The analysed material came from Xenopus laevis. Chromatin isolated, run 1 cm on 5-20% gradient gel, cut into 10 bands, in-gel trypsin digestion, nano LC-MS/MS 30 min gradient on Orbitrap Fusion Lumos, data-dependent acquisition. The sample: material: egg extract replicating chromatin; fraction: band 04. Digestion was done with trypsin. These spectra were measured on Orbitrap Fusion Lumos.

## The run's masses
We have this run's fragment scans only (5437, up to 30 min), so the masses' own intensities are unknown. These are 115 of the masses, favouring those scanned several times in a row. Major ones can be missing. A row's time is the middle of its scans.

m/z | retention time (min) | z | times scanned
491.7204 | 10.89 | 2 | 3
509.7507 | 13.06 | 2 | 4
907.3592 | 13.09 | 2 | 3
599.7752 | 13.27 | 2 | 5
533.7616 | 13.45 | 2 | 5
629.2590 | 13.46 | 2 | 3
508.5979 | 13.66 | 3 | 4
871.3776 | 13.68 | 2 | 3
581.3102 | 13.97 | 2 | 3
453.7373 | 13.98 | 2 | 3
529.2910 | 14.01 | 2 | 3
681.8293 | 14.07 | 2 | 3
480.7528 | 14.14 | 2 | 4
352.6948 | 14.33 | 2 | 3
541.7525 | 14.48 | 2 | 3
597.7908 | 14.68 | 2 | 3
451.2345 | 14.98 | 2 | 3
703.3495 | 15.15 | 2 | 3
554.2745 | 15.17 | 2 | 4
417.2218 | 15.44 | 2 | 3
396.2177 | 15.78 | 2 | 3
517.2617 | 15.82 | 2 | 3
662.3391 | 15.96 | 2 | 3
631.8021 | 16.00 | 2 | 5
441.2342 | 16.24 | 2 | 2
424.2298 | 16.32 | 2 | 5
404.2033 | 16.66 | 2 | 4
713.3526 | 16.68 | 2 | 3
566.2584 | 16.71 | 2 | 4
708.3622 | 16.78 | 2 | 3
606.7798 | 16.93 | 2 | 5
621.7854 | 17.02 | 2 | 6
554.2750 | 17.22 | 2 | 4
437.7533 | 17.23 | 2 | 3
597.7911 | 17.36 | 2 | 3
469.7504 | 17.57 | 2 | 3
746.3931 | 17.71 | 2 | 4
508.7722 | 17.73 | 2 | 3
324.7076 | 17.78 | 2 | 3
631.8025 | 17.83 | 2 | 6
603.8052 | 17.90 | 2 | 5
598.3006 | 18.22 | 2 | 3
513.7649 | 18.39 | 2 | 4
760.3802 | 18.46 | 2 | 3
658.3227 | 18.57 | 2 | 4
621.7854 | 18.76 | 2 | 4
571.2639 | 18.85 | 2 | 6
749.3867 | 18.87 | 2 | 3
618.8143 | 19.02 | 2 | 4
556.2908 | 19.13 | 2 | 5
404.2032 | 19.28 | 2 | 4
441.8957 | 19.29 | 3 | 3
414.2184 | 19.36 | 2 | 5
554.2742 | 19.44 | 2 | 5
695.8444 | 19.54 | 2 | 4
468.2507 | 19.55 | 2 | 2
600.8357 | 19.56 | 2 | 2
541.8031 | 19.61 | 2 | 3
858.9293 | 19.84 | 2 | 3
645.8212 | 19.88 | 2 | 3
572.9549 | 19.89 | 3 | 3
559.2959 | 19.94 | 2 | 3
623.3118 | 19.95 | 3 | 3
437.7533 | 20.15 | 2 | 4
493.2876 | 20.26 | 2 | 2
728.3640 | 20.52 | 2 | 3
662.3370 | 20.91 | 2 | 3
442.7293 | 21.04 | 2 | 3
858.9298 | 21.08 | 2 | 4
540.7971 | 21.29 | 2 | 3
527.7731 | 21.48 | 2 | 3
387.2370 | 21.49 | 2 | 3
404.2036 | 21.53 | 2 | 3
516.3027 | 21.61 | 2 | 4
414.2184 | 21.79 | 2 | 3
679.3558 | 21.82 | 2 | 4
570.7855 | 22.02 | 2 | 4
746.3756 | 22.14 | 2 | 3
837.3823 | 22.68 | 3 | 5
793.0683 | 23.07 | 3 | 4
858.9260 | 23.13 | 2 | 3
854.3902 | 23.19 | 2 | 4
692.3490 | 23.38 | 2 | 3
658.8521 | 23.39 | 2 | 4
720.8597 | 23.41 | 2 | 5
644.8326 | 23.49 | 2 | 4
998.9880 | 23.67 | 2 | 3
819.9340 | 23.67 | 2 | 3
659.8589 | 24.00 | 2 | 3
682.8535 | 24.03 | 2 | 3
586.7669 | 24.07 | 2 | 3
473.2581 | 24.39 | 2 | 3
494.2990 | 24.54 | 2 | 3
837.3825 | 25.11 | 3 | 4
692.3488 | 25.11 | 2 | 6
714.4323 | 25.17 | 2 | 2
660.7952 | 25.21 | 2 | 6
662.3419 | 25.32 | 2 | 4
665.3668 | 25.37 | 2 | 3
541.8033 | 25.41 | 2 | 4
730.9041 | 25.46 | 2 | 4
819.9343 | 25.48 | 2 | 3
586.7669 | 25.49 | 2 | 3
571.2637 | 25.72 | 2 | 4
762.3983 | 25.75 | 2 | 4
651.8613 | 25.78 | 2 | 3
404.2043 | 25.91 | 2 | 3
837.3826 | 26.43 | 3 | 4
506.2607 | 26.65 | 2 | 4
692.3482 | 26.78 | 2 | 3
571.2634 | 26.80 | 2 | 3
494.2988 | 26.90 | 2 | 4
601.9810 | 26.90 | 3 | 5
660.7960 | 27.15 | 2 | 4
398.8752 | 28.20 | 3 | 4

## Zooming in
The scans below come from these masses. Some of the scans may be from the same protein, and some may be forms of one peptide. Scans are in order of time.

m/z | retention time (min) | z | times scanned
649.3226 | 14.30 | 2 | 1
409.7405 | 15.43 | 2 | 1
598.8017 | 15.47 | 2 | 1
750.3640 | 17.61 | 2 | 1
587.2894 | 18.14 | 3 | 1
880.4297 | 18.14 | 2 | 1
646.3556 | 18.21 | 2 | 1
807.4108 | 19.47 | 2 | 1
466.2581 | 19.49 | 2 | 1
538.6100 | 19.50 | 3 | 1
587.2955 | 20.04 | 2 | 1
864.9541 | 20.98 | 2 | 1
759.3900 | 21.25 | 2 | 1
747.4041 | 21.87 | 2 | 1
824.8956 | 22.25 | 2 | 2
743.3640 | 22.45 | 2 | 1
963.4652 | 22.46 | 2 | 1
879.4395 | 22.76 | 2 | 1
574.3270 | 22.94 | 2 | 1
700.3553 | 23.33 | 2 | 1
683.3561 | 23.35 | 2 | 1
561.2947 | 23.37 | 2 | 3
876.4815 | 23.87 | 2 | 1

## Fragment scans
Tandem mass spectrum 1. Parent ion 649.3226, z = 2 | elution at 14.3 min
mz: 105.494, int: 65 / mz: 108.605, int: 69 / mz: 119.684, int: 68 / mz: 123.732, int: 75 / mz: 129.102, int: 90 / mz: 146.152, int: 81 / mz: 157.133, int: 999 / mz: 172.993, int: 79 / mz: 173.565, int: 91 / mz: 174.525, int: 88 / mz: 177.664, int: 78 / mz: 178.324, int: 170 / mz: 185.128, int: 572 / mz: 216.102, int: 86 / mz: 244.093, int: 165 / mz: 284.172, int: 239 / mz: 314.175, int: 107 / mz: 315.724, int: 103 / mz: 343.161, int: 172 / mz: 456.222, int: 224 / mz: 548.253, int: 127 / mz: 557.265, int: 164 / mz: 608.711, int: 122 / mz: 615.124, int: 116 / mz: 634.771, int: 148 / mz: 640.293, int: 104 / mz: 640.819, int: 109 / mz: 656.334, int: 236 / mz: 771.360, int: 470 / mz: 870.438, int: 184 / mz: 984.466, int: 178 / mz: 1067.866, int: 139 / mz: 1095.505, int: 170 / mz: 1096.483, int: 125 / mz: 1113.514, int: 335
Putative peptide: AIENVDTVGDHK
Estimated probability: 99%
Source protein: FA complementation group D2 L homeolog isoform X1 (fancd2.L, A0A1L8GP71)
Ions assigned: 129.10 is y1-H2O; 157.13 is a2; 185.13 is b2; 244.09 is internal-EN; 284.17 is y2; 314.18 is b3; 343.16 is internal-ENV; 456.22 is y4; 548.25 is y10-H2O++; 557.27 is y10++; 640.82 is precursor-NH3++; 656.33 is y6; 771.36 is y7; 870.44 is y8; 984.47 is y9; 1095.51 is y10-H2O; 1096.48 is y10-NH3; 1113.51 is y10

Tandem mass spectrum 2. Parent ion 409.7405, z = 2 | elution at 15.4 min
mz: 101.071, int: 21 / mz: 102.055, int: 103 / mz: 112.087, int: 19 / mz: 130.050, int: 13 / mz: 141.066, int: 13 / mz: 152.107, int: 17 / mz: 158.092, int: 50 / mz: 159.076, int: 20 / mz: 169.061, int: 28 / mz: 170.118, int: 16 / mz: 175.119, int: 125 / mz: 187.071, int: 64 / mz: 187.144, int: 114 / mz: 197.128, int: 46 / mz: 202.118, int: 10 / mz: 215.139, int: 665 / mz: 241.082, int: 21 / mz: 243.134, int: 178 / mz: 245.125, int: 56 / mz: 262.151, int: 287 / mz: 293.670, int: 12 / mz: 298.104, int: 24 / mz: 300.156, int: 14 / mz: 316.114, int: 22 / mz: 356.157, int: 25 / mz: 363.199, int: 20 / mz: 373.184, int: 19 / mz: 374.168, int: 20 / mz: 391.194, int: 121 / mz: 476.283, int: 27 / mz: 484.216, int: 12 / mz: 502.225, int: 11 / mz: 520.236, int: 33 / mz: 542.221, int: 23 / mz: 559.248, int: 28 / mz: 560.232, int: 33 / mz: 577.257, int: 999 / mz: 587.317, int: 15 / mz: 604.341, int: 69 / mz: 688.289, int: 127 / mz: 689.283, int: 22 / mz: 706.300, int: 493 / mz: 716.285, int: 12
Putative peptide: TIQSLTR
Estimated probability: 35%
Other possibilities: TLQLSTR (prob. 25%)
Another sequence also explains some of the peaks.
Ions assigned under the best match: 101.07 is imm Q; 112.09 is imm R-NH3; 158.09 is y1-NH3; 175.12 is y1; 187.14 is a2; 197.13 is b2-H2O; 215.14 is b2; 293.67 is y5-H2O++; 476.28 is y4; 587.32 is y5-NH3; 604.34 is y5

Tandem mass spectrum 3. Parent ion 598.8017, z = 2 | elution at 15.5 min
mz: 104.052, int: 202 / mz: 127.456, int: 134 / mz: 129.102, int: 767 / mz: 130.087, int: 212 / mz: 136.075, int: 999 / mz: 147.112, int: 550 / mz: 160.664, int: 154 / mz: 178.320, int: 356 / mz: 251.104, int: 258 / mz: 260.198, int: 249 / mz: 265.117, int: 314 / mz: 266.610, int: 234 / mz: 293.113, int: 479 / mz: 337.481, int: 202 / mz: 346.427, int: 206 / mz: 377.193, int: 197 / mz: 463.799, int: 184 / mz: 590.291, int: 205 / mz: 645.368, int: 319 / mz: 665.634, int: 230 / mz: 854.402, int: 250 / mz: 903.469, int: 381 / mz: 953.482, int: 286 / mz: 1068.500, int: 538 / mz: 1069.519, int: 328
Putative peptide: KDVDNAYMIK
Estimated probability: 95%
Ions assigned: 104.05 is imm M; 129.10 is y1-H2O; 130.09 is y1-NH3; 136.08 is imm Y; 147.11 is y1; 260.20 is y2; 590.29 is precursor-NH3++; 854.40 is y7; 953.48 is y8; 1068.50 is y9

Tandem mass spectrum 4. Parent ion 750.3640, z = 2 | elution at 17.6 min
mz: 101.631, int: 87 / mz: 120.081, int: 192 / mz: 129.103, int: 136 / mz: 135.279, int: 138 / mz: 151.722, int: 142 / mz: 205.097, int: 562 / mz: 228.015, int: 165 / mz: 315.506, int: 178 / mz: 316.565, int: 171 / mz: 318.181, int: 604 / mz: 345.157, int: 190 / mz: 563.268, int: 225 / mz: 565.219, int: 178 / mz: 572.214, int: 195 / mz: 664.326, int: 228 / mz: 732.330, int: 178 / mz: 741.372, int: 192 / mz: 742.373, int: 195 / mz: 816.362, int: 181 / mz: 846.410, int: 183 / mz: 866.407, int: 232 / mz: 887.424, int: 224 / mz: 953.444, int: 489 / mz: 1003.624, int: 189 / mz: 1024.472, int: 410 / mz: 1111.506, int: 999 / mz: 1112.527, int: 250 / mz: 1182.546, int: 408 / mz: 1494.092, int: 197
Putative peptide: FGLASASTTTEETGK
Estimated probability: 99%
Source protein: Nuclear pore complex protein Nup153 (nup153, Q640Z6)
Ions assigned: 120.08 is imm F; 129.10 is y1-H2O; 205.10 is b2; 318.18 is b3; 563.27 is y5; 866.41 is y8; 953.44 is y9; 1024.47 is y10; 1111.51 is y11; 1182.55 is y12

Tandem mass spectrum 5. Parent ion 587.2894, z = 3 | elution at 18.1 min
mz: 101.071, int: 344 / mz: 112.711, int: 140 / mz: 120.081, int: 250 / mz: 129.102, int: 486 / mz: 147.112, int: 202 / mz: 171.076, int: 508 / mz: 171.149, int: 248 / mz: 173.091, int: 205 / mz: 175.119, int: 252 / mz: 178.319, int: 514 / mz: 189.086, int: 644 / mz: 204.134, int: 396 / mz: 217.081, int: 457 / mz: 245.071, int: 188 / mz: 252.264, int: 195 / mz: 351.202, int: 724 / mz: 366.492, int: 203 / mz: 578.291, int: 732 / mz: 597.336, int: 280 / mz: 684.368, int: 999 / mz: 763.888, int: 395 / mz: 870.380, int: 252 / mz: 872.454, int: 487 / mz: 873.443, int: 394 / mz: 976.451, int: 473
Putative peptide: TDQNKETASTSFVFGK
Estimated probability: 90%
Source protein: Nuclear pore complex protein Nup153 (nup153, Q640Z6)
Ions assigned: 101.07 is imm Q; 120.08 is imm F; 129.10 is y1-H2O; 147.11 is y1; 173.09 is internal-TA; 189.09 is a2; 204.13 is y2; 217.08 is b2; 351.20 is y3; 578.29 is y11-H2O++; 597.34 is y5; 684.37 is y6; 872.45 is y8

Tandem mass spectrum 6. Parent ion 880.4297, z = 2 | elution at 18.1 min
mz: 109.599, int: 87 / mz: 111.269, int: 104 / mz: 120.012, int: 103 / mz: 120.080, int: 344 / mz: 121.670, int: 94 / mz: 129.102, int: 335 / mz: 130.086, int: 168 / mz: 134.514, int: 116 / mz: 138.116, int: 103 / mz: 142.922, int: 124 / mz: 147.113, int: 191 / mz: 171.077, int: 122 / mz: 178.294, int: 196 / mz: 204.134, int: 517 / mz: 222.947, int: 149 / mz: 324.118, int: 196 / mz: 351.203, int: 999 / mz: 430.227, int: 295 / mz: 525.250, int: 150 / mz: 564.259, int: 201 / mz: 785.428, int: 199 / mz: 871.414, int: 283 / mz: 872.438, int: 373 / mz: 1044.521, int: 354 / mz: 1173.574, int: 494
The same neutral mass as scan 5, at another charge and at about the same time. The peaks in common include scan 5's y1, y2, y3 and y8.
Putative peptide: TDQNKETASTSFVFGK
Estimated probability: 90%
Source protein: Nuclear pore complex protein Nup153 (nup153, Q640Z6)
Ions assigned: 120.08 is imm F; 129.10 is y1-H2O; 130.09 is y1-NH3; 147.11 is y1; 204.13 is y2; 351.20 is y3; 430.23 is internal-KETA; 785.43 is y7; 871.41 is precursor-H2O++; 872.44 is y8; 1044.52 is y10; 1173.57 is y11

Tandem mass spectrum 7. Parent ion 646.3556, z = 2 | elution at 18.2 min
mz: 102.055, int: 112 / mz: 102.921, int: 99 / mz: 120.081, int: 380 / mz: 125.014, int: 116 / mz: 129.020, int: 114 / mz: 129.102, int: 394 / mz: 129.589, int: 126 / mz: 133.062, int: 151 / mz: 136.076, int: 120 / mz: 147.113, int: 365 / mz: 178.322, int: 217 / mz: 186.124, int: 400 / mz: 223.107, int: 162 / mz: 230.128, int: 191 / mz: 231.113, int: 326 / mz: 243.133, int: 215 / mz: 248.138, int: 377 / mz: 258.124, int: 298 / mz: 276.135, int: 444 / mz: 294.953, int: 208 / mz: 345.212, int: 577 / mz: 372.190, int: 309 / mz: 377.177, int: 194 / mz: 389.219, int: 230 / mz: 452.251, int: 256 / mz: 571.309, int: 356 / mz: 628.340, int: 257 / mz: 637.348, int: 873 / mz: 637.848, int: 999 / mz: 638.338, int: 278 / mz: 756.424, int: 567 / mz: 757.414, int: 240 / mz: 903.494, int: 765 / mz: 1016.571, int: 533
Putative peptide: QFLFGKPEPTK
Estimated probability: 99%
Source protein: Nuclear pore complex protein Nup153 (nup153, Q640Z6)
Ions assigned: 102.06 is imm E; 120.08 is imm F; 129.10 is y1-H2O; 147.11 is y1; 186.12 is internal-GK; 248.14 is a2; 258.12 is b2-H2O; 276.14 is b2; 345.21 is y3; 372.19 is b3-NH3; 389.22 is b3; 452.25 is y8++; 571.31 is y5; 637.35 is precursor-H2O++; 637.85 is precursor-NH3++; 756.42 is y7; 903.49 is y8; 1016.57 is y9

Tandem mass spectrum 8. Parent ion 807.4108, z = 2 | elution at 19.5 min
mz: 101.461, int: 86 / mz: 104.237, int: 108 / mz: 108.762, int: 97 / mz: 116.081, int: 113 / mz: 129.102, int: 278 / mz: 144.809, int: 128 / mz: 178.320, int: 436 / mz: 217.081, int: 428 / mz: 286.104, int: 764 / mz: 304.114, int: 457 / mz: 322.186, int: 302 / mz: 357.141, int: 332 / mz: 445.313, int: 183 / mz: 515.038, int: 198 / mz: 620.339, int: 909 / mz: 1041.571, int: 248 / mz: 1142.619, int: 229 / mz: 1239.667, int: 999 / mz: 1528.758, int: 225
Putative peptide: TDSAPTGSSFAFGLKK
Estimated probability: 90%
Source protein: Nuclear pore complex protein Nup153 (nup153, Q640Z6)
Ions assigned: 129.10 is y1-H2O; 217.08 is b2; 286.10 is b3-H2O; 304.11 is b3; 357.14 is b4-H2O; 445.31 is y4; 620.34 is y12++; 1041.57 is y10; 1142.62 is y11; 1239.67 is y12

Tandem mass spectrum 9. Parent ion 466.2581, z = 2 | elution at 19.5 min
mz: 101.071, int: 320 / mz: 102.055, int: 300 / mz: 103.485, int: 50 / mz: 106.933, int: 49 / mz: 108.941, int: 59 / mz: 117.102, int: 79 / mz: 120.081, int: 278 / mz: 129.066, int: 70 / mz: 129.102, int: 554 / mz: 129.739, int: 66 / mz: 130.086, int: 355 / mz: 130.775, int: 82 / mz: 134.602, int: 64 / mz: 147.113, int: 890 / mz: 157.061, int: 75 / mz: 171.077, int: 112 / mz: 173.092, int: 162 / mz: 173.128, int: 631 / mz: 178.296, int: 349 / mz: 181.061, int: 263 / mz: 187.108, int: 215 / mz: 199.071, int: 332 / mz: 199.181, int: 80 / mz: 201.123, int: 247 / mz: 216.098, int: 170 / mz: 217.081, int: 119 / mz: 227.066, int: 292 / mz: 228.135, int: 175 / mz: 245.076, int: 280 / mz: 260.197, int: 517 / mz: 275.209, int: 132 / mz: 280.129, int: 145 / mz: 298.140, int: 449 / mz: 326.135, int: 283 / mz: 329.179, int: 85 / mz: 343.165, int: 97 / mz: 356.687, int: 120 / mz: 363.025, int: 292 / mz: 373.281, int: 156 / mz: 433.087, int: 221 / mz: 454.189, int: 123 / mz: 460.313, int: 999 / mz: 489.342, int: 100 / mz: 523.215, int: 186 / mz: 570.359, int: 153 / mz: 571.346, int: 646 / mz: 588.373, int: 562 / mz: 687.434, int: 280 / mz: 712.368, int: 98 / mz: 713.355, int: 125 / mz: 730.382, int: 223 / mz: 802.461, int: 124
Putative peptide: EDVQSLLK
Estimated probability: 99%
Source protein: FA complementation group D2 L homeolog isoform X1 (fancd2.L, A0A1L8GP71)
Ions assigned: 101.07 is imm Q; 102.06 is a1; 129.10 is y1-H2O; 130.09 is y1-NH3; 147.11 is y1; 173.13 is internal-SL-CO; 201.12 is internal-SL; 216.10 is internal-QS; 217.08 is a2; 227.07 is b2-H2O; 228.14 is internal-VQ; 245.08 is b2; 260.20 is y2; 326.14 is b3-H2O; 329.18 is internal-QSL; 373.28 is y3; 454.19 is b4-H2O; 460.31 is y4; 570.36 is y5-H2O; 571.35 is y5-NH3; 588.37 is y5; 687.43 is y6; 802.46 is y7

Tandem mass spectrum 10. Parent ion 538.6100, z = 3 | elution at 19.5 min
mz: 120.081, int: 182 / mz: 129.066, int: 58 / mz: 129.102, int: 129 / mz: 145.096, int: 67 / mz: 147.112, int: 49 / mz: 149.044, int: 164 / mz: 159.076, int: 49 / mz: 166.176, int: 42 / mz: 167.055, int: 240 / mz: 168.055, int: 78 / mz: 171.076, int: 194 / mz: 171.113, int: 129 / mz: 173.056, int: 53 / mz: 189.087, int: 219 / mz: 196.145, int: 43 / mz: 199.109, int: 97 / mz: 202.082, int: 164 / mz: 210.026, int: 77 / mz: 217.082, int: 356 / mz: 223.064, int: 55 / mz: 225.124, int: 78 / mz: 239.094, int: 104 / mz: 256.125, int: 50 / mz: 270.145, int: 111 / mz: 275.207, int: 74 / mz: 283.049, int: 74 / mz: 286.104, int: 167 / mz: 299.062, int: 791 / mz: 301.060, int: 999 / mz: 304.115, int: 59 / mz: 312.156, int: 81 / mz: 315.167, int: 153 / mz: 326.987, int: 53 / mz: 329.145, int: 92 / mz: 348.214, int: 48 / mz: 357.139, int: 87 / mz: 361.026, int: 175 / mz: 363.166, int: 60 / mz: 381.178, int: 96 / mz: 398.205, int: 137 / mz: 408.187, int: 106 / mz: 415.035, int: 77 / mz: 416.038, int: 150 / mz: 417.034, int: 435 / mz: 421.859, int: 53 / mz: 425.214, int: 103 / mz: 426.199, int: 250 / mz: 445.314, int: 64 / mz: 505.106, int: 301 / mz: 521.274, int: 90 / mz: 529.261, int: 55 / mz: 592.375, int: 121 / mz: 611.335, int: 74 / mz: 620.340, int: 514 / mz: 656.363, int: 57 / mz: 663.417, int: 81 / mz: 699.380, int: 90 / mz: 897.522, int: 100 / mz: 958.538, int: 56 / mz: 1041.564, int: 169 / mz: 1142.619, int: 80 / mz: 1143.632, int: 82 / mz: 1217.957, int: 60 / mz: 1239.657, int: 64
Same neutral mass as scan 8, at another charge and at about the same time. The peaks in common include that scan's b2, b3, y4, y10, y11, y12 and y12++.
Putative peptide: TDSAPTGSSFAFGLKK
Estimated probability: 99%
Source protein: Nuclear pore complex protein Nup153 (nup153, Q640Z6)
Ions assigned: 120.08 is imm F; 129.10 is y1-H2O; 147.11 is y1; 189.09 is a2; 217.08 is b2; 270.15 is internal-APT; 275.21 is y2; 286.10 is b3-H2O; 304.12 is b3; 357.14 is b4-H2O; 445.31 is y4; 592.38 is y5; 611.34 is y12-H2O++; 620.34 is y12++; 663.42 is y6; 699.38 is y14++; 897.52 is y8; 1041.56 is y10; 1142.62 is y11; 1143.63 is y11 isotope; 1239.66 is y12

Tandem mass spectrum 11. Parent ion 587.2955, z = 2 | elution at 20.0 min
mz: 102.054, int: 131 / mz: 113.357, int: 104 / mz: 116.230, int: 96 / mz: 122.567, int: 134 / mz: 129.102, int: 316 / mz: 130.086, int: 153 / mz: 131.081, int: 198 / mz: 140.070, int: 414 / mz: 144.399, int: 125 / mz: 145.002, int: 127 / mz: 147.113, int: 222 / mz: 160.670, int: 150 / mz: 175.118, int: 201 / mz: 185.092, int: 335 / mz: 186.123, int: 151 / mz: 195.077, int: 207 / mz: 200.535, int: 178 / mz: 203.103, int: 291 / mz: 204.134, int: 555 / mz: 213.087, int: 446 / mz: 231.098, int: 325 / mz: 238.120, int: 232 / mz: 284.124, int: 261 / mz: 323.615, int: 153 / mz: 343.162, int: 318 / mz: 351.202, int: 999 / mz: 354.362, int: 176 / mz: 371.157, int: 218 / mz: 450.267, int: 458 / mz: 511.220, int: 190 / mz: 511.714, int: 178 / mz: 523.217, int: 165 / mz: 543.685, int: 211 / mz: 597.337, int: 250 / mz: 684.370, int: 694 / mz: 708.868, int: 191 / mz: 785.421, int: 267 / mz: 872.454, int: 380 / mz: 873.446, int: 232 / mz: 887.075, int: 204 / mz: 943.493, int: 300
Against scan 6, the neutral mass is about 586.27 Da lighter. Recurring here: scan 6's y1, y2, y3, y7 and y8.
Putative peptide: ETASTSFVFGK
Estimated probability: 99%
Source protein: Nuclear pore complex protein Nup153 (nup153, Q640Z6)
Ions assigned: 102.05 is a1; 129.10 is y1-H2O; 130.09 is y1-NH3; 147.11 is y1; 186.12 is y2-H2O; 203.10 is a2; 204.13 is y2; 213.09 is b2-H2O; 231.10 is b2; 284.12 is b3-H2O; 351.20 is y3; 371.16 is b4-H2O; 450.27 is y4; 597.34 is y5; 684.37 is y6; 785.42 is y7; 872.45 is y8; 943.49 is y9

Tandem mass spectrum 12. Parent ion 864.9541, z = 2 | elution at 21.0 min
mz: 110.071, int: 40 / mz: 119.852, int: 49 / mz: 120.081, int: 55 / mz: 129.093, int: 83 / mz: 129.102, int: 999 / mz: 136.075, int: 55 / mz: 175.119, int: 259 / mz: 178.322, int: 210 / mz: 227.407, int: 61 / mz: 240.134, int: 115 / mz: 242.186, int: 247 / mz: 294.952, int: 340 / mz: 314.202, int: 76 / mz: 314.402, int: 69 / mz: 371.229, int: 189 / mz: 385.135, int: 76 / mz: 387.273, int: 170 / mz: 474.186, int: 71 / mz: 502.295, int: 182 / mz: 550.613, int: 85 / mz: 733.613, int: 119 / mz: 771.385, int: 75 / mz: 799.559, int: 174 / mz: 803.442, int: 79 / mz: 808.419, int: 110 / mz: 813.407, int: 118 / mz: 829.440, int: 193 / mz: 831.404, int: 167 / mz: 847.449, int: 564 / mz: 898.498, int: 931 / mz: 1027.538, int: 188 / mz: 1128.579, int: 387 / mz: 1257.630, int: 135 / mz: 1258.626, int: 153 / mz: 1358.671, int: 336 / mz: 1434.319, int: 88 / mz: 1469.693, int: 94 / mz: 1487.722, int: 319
Putative peptide: LKETETEPALDDLVR
Estimated probability: 99%
Source protein: FA complementation group D2 L homeolog isoform X1 (fancd2.L, A0A1L8GP71)
Ions assigned: 175.12 is y1; 242.19 is b2; 371.23 is b3; 387.27 is y3; 502.30 is y4; 808.42 is y14++; 813.41 is b7-H2O; 831.40 is b7; 898.50 is y8; 1027.54 is y9; 1128.58 is y10; 1257.63 is y11; 1258.63 is y11 isotope; 1358.67 is y12; 1469.69 is y13-H2O; 1487.72 is y13

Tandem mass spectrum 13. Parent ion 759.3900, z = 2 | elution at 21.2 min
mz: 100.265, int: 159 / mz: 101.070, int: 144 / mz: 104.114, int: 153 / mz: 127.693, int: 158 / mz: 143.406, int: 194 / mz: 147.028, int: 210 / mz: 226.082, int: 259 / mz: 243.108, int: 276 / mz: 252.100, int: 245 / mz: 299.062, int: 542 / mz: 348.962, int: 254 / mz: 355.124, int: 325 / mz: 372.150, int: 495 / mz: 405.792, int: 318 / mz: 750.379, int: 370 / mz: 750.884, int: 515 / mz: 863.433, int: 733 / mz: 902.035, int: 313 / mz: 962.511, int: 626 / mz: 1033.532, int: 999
Putative peptide: QNEIAVDQAVFQR
Estimated probability: 90%
Source protein: FA complementation group D2 L homeolog isoform X1 (fancd2.L, A0A1L8GP71)
Ions assigned: 101.07 is a1; 226.08 is b2-NH3; 243.11 is b2; 355.12 is b3-NH3; 372.15 is b3; 750.38 is precursor-H2O++; 750.88 is precursor-H2O++ isotope; 863.43 is y7; 1033.53 is y9

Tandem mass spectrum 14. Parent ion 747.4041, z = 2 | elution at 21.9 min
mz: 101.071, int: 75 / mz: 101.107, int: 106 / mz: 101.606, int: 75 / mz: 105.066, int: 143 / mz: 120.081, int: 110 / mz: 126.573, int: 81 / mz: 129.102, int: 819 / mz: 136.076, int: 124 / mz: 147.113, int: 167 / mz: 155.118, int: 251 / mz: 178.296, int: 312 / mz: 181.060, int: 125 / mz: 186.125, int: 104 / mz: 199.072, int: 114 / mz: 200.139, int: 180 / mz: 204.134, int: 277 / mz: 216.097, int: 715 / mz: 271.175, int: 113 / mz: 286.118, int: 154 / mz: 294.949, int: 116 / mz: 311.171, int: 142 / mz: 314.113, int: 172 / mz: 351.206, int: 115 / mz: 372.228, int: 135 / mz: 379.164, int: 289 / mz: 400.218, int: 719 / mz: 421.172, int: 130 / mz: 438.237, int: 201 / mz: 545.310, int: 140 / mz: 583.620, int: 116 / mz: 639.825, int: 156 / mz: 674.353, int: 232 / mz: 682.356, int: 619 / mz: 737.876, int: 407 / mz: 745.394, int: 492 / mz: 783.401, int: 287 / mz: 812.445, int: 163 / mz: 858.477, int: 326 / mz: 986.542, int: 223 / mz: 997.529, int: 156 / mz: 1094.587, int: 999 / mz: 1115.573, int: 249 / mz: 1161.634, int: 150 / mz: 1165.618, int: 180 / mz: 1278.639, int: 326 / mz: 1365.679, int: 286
Putative peptide: KAEAPTITPFSFGK
Estimated probability: 99%
Source protein: Nuclear pore complex protein Nup153 (nup153, Q640Z6)
Ions assigned: 101.11 is a1; 120.08 is imm F; 129.10 is y1-H2O; 147.11 is y1; 186.13 is y2-H2O; 200.14 is b2; 204.13 is y2; 311.17 is b3-H2O; 351.21 is y3; 400.22 is b4; 438.24 is y4; 674.35 is b13++; 682.36 is y6; 783.40 is y7; 812.45 is b8; 997.53 is y9; 1094.59 is y10; 1165.62 is y11; 1365.68 is y13

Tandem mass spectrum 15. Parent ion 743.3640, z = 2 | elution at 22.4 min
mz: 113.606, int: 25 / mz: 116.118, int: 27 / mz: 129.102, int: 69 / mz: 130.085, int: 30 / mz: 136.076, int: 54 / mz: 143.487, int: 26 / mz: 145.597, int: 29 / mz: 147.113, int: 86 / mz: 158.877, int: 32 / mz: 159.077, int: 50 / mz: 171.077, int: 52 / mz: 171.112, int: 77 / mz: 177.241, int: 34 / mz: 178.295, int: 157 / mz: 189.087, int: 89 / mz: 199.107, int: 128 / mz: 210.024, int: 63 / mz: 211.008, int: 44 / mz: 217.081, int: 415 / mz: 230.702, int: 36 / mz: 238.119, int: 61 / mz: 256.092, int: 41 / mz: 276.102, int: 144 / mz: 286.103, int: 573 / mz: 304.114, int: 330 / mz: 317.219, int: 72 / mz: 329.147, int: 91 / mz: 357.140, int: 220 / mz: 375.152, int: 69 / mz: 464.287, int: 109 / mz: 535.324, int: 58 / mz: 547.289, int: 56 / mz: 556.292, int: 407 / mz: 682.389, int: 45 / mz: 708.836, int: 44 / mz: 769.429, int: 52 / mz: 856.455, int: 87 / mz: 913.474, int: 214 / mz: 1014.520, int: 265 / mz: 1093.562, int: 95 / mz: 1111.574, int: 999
Relative to scan 8, the neutral mass is about 128.09 Da lighter. Shared peaks include scan 8's b2 and b3. Shifted by that mass, divided by the ion's charge: that scan's y4 to 317.22 (y3 here), y10 to 913.47 (y9 here), y11 to 1014.52 (y10 here), y12 to 1111.57 (y11 here), y12++ to 556.29 (y11++ here).
Putative peptide: TDSAPTGSSFAFGLK
Estimated probability: 99%
Source protein: Nuclear pore complex protein Nup153 (nup153, Q640Z6)
Ions assigned: 129.10 is y1-H2O; 130.09 is y1-NH3; 147.11 is y1; 159.08 is internal-SA; 171.11 is internal-GL; 189.09 is a2; 199.11 is internal-PT; 217.08 is b2; 286.10 is b3-H2O; 304.11 is b3; 317.22 is y3; 357.14 is b4-H2O; 375.15 is b4; 464.29 is y4; 535.32 is y5; 547.29 is y11-H2O++; 556.29 is y11++; 682.39 is y6; 769.43 is y7; 856.46 is y8; 913.47 is y9; 1014.52 is y10; 1093.56 is y11-H2O; 1111.57 is y11

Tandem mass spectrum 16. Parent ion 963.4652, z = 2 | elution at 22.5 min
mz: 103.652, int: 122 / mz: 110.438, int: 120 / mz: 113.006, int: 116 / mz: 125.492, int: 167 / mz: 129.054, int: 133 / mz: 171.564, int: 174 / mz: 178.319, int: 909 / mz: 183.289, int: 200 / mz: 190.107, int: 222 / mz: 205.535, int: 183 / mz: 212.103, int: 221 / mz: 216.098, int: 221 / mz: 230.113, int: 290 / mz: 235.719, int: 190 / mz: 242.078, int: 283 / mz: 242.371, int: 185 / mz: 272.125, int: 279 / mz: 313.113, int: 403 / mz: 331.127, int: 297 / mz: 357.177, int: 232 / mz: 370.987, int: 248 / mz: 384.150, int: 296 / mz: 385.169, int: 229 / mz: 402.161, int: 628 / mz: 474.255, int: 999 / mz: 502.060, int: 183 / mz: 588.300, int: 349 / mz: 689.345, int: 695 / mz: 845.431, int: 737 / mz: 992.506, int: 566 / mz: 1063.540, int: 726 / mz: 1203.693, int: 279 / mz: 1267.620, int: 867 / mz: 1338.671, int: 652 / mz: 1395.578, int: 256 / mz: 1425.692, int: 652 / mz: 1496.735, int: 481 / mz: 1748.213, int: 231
Putative peptide: VDGSAASAGFAFGVTNPTEK
Estimated probability: 99%
Source protein: Nuclear pore complex protein Nup153 (nup153, Q640Z6)
Ions assigned: 212.10 is internal-NP; 216.10 is internal-TN; 230.11 is internal-SAA; 272.13 is b3; 331.13 is internal-DGSA; 474.26 is y4; 588.30 is y5; 689.35 is y6; 845.43 is y8; 992.51 is y9; 1063.54 is y10; 1267.62 is y12; 1338.67 is y13; 1425.69 is y14; 1496.74 is y15

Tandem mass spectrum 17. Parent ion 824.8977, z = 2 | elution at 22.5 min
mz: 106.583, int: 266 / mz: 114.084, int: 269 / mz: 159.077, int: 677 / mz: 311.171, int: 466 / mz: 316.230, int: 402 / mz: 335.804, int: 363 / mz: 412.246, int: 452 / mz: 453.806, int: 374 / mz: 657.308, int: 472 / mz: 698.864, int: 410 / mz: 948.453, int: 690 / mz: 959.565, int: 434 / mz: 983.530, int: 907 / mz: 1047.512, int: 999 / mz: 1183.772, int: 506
Putative peptide: SAEQSVVSFGSLM(ox)YK
Estimated probability: 60%
Source protein: FA complementation group D2 L homeolog isoform X1 (fancd2.L, A0A1L8GP71), if the peptide is right
Ions assigned: 159.08 is b2; 948.45 is y8; 1047.51 is y9

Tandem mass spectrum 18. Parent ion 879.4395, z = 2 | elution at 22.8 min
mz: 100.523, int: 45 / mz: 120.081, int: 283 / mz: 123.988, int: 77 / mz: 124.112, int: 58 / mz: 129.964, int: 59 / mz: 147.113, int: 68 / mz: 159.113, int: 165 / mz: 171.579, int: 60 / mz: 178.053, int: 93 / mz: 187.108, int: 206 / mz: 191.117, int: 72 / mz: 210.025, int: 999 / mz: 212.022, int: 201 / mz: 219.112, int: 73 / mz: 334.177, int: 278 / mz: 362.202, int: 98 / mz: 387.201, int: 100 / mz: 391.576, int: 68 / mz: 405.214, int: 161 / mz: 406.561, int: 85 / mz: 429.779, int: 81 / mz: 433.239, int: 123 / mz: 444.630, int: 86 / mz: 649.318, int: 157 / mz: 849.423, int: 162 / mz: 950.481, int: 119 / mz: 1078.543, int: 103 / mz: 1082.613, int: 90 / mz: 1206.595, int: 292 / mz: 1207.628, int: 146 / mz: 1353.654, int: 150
Putative peptide: SVFAFGAQTSITDAGASK
Estimated probability: 99%
Source protein: Nuclear pore complex protein Nup153 (nup153, Q640Z6)
Ions assigned: 120.08 is imm F; 147.11 is y1; 159.11 is a2; 187.11 is b2; 191.12 is internal-FA-CO; 219.11 is internal-FA; 334.18 is b3; 362.20 is y4; 387.20 is b4-H2O; 405.21 is b4; 433.24 is y5; 649.32 is y7; 849.42 is y9; 950.48 is y10; 1078.54 is y11; 1206.60 is y13; 1353.65 is y14

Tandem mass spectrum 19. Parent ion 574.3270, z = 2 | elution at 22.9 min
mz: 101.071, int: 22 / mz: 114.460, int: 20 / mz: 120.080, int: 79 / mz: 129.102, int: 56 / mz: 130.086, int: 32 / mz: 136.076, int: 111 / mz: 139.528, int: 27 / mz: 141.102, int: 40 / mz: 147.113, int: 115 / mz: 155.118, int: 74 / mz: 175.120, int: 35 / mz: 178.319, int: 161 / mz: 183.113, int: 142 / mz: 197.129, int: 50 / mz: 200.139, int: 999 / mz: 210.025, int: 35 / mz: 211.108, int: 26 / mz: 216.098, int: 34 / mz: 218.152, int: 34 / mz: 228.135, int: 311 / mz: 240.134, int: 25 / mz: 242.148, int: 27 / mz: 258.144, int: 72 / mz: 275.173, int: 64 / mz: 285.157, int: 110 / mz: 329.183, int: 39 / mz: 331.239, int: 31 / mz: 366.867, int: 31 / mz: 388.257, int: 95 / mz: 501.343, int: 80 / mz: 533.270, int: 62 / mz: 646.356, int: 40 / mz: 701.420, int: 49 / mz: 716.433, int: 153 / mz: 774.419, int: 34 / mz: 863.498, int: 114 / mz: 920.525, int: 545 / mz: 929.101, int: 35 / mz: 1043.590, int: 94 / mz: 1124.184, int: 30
Putative peptide: NLGFSQLLQK
Estimated probability: 99%
Source protein: FA complementation group D2 L homeolog isoform X1 (fancd2.L, A0A1L8GP71)
Ions assigned: 101.07 is imm Q; 120.08 is imm F; 129.10 is y1-H2O; 130.09 is y1-NH3; 147.11 is y1; 200.14 is a2; 211.11 is b2-NH3; 216.10 is internal-SQ; 228.14 is b2; 258.14 is y2-NH3; 275.17 is y2; 285.16 is b3; 329.18 is internal-SQL; 388.26 is y3; 501.34 is y4; 716.43 is y6; 863.50 is y7; 920.53 is y8

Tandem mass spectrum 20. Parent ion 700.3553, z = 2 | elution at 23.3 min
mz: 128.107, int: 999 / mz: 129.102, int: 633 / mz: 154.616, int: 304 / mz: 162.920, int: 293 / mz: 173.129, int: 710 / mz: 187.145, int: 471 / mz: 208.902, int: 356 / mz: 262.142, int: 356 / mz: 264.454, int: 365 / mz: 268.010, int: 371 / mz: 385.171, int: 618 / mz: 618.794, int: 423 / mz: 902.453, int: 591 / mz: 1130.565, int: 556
Putative peptide: TPADRSRAEPGSR
Estimated probability: 60%
Source protein: Cohesin subunit SA (stag1.L, Q4KLU6), if the peptide is right
Ions assigned: 385.17 is b4; 1130.57 is y10

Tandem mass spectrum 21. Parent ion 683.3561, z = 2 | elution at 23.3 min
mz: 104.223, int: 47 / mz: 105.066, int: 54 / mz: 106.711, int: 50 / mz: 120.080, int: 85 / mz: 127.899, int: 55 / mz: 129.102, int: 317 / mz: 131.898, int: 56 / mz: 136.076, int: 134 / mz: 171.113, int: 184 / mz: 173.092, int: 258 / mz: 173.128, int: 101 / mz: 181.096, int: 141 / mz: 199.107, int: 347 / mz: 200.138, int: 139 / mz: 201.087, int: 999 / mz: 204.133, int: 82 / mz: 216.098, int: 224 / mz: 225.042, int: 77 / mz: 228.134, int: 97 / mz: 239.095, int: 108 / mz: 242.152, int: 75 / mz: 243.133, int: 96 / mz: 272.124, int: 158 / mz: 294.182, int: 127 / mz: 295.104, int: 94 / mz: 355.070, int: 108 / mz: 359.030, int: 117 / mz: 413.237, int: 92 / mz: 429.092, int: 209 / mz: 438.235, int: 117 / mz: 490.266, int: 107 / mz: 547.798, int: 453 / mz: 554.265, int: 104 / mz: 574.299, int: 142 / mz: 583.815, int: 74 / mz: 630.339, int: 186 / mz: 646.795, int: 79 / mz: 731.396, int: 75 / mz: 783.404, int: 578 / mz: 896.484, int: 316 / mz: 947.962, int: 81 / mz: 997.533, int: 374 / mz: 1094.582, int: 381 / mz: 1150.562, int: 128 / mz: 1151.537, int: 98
Against scan 14, the neutral mass is about 128.10 Da lighter. Recurring here: scan 14's y2, y4, y7, y9 and y10. Shifted by that mass: that scan's b4 to 272.12 (b3 here).
Putative peptide: AEAPTITPFSFGK
Estimated probability: 99%
Source protein: Nuclear pore complex protein Nup153 (nup153, Q640Z6)
Ions assigned: 120.08 is imm F; 129.10 is y1-H2O; 171.11 is internal-PT-CO; 173.09 is a2; 181.10 is internal-PT-H2O; 199.11 is internal-PT; 201.09 is b2; 204.13 is y2; 272.12 is b3; 413.24 is internal-PTIT; 438.24 is y4; 490.27 is y9-H2O++; 547.80 is y10++; 783.40 is y7; 896.48 is y8; 997.53 is y9; 1094.58 is y10

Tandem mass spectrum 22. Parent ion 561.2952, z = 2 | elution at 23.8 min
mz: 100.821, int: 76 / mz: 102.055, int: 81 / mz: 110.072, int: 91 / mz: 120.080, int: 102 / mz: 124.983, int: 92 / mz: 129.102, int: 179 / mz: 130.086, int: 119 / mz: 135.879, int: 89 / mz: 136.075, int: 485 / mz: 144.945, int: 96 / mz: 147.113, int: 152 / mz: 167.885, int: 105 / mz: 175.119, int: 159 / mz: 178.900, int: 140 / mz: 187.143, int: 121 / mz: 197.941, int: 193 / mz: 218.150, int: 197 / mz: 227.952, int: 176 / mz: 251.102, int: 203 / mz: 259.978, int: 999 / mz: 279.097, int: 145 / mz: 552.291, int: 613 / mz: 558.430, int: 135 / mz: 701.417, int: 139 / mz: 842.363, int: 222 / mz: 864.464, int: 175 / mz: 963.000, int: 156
Putative peptide: unidentified

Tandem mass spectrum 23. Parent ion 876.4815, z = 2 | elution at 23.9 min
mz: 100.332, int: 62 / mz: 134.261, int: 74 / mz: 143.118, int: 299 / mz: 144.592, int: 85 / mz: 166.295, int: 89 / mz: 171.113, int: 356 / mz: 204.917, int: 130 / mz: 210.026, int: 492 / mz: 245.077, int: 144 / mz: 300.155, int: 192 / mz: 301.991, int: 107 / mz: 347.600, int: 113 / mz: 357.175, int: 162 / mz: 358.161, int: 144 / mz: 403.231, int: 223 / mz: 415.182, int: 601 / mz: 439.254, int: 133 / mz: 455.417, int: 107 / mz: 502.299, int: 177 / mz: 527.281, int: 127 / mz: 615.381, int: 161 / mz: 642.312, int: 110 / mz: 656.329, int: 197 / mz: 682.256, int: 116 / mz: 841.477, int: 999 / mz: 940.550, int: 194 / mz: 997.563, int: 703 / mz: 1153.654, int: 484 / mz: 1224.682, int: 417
Putative peptide: AVEDIAGVGVPELVNAAK
Estimated probability: 99%
Source protein: FA complementation group D2 L homeolog isoform X1 (fancd2.L, A0A1L8GP71)
Ions assigned: 143.12 is a2; 171.11 is b2; 245.08 is internal-ED; 300.16 is b3; 357.18 is internal-DIAG; 358.16 is internal-EDI; 403.23 is y4; 415.18 is b4; 439.25 is internal-VPEL; 502.30 is y5; 615.38 is y6; 656.33 is b7; 841.48 is y8; 940.55 is y9; 997.56 is y10; 1153.65 is y12; 1224.68 is y13

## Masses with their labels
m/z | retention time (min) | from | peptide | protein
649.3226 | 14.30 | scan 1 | AIENVDTVGDHK | fancd2.L
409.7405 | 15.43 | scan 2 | TIQSLTR (only a guess) | -
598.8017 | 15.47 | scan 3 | KDVDNAYMIK | -
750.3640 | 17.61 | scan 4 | FGLASASTTTEETGK | nup153
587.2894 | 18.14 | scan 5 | TDQNKETASTSFVFGK | nup153
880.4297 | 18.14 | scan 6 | TDQNKETASTSFVFGK | nup153
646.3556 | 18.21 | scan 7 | QFLFGKPEPTK | nup153
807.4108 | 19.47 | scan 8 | TDSAPTGSSFAFGLKK | nup153
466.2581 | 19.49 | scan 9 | EDVQSLLK | fancd2.L
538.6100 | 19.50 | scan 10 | TDSAPTGSSFAFGLKK | nup153
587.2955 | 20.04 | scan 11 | ETASTSFVFGK | nup153
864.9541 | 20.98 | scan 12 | LKETETEPALDDLVR | fancd2.L
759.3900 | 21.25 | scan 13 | QNEIAVDQAVFQR | fancd2.L
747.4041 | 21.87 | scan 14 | KAEAPTITPFSFGK | nup153
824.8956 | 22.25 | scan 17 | SAEQSVVSFGSLM(ox)YK (uncertain) | fancd2.L, if the peptide is right
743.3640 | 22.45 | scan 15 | TDSAPTGSSFAFGLK | nup153
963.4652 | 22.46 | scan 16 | VDGSAASAGFAFGVTNPTEK | nup153
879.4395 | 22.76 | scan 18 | SVFAFGAQTSITDAGASK | nup153
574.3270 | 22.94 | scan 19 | NLGFSQLLQK | fancd2.L
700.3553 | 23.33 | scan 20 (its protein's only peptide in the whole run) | TPADRSRAEPGSR (uncertain) | stag1.L, if the peptide is right (rests on one peptide)
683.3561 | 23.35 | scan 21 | AEAPTITPFSFGK | nup153
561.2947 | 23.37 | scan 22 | unlabelled | -
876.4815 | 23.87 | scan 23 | AVEDIAGVGVPELVNAAK | fancd2.L

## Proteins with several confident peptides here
- Scans 1, 9, 12, 13, 19 and 23: 6 peptides of FA complementation group D2 L homeolog isoform X1 (fancd2.L, A0A1L8GP71). These scans cover residues 66-78, 368-379, 990-999, 1090-1104, 1192-1209 and 1315-1322 of its 1445 residues. Scan 17 may belong here too.
- Scans 4, 5, 6, 7, 8, 10, 11, 14, 15, 16, 18 and 21: 10 peptides of Nuclear pore complex protein Nup153 (nup153, Q640Z6). These scans cover residues 988-1002, 1089-1118, 1123-1138, 1145-1175 and 1184-1201 of its 1605 residues.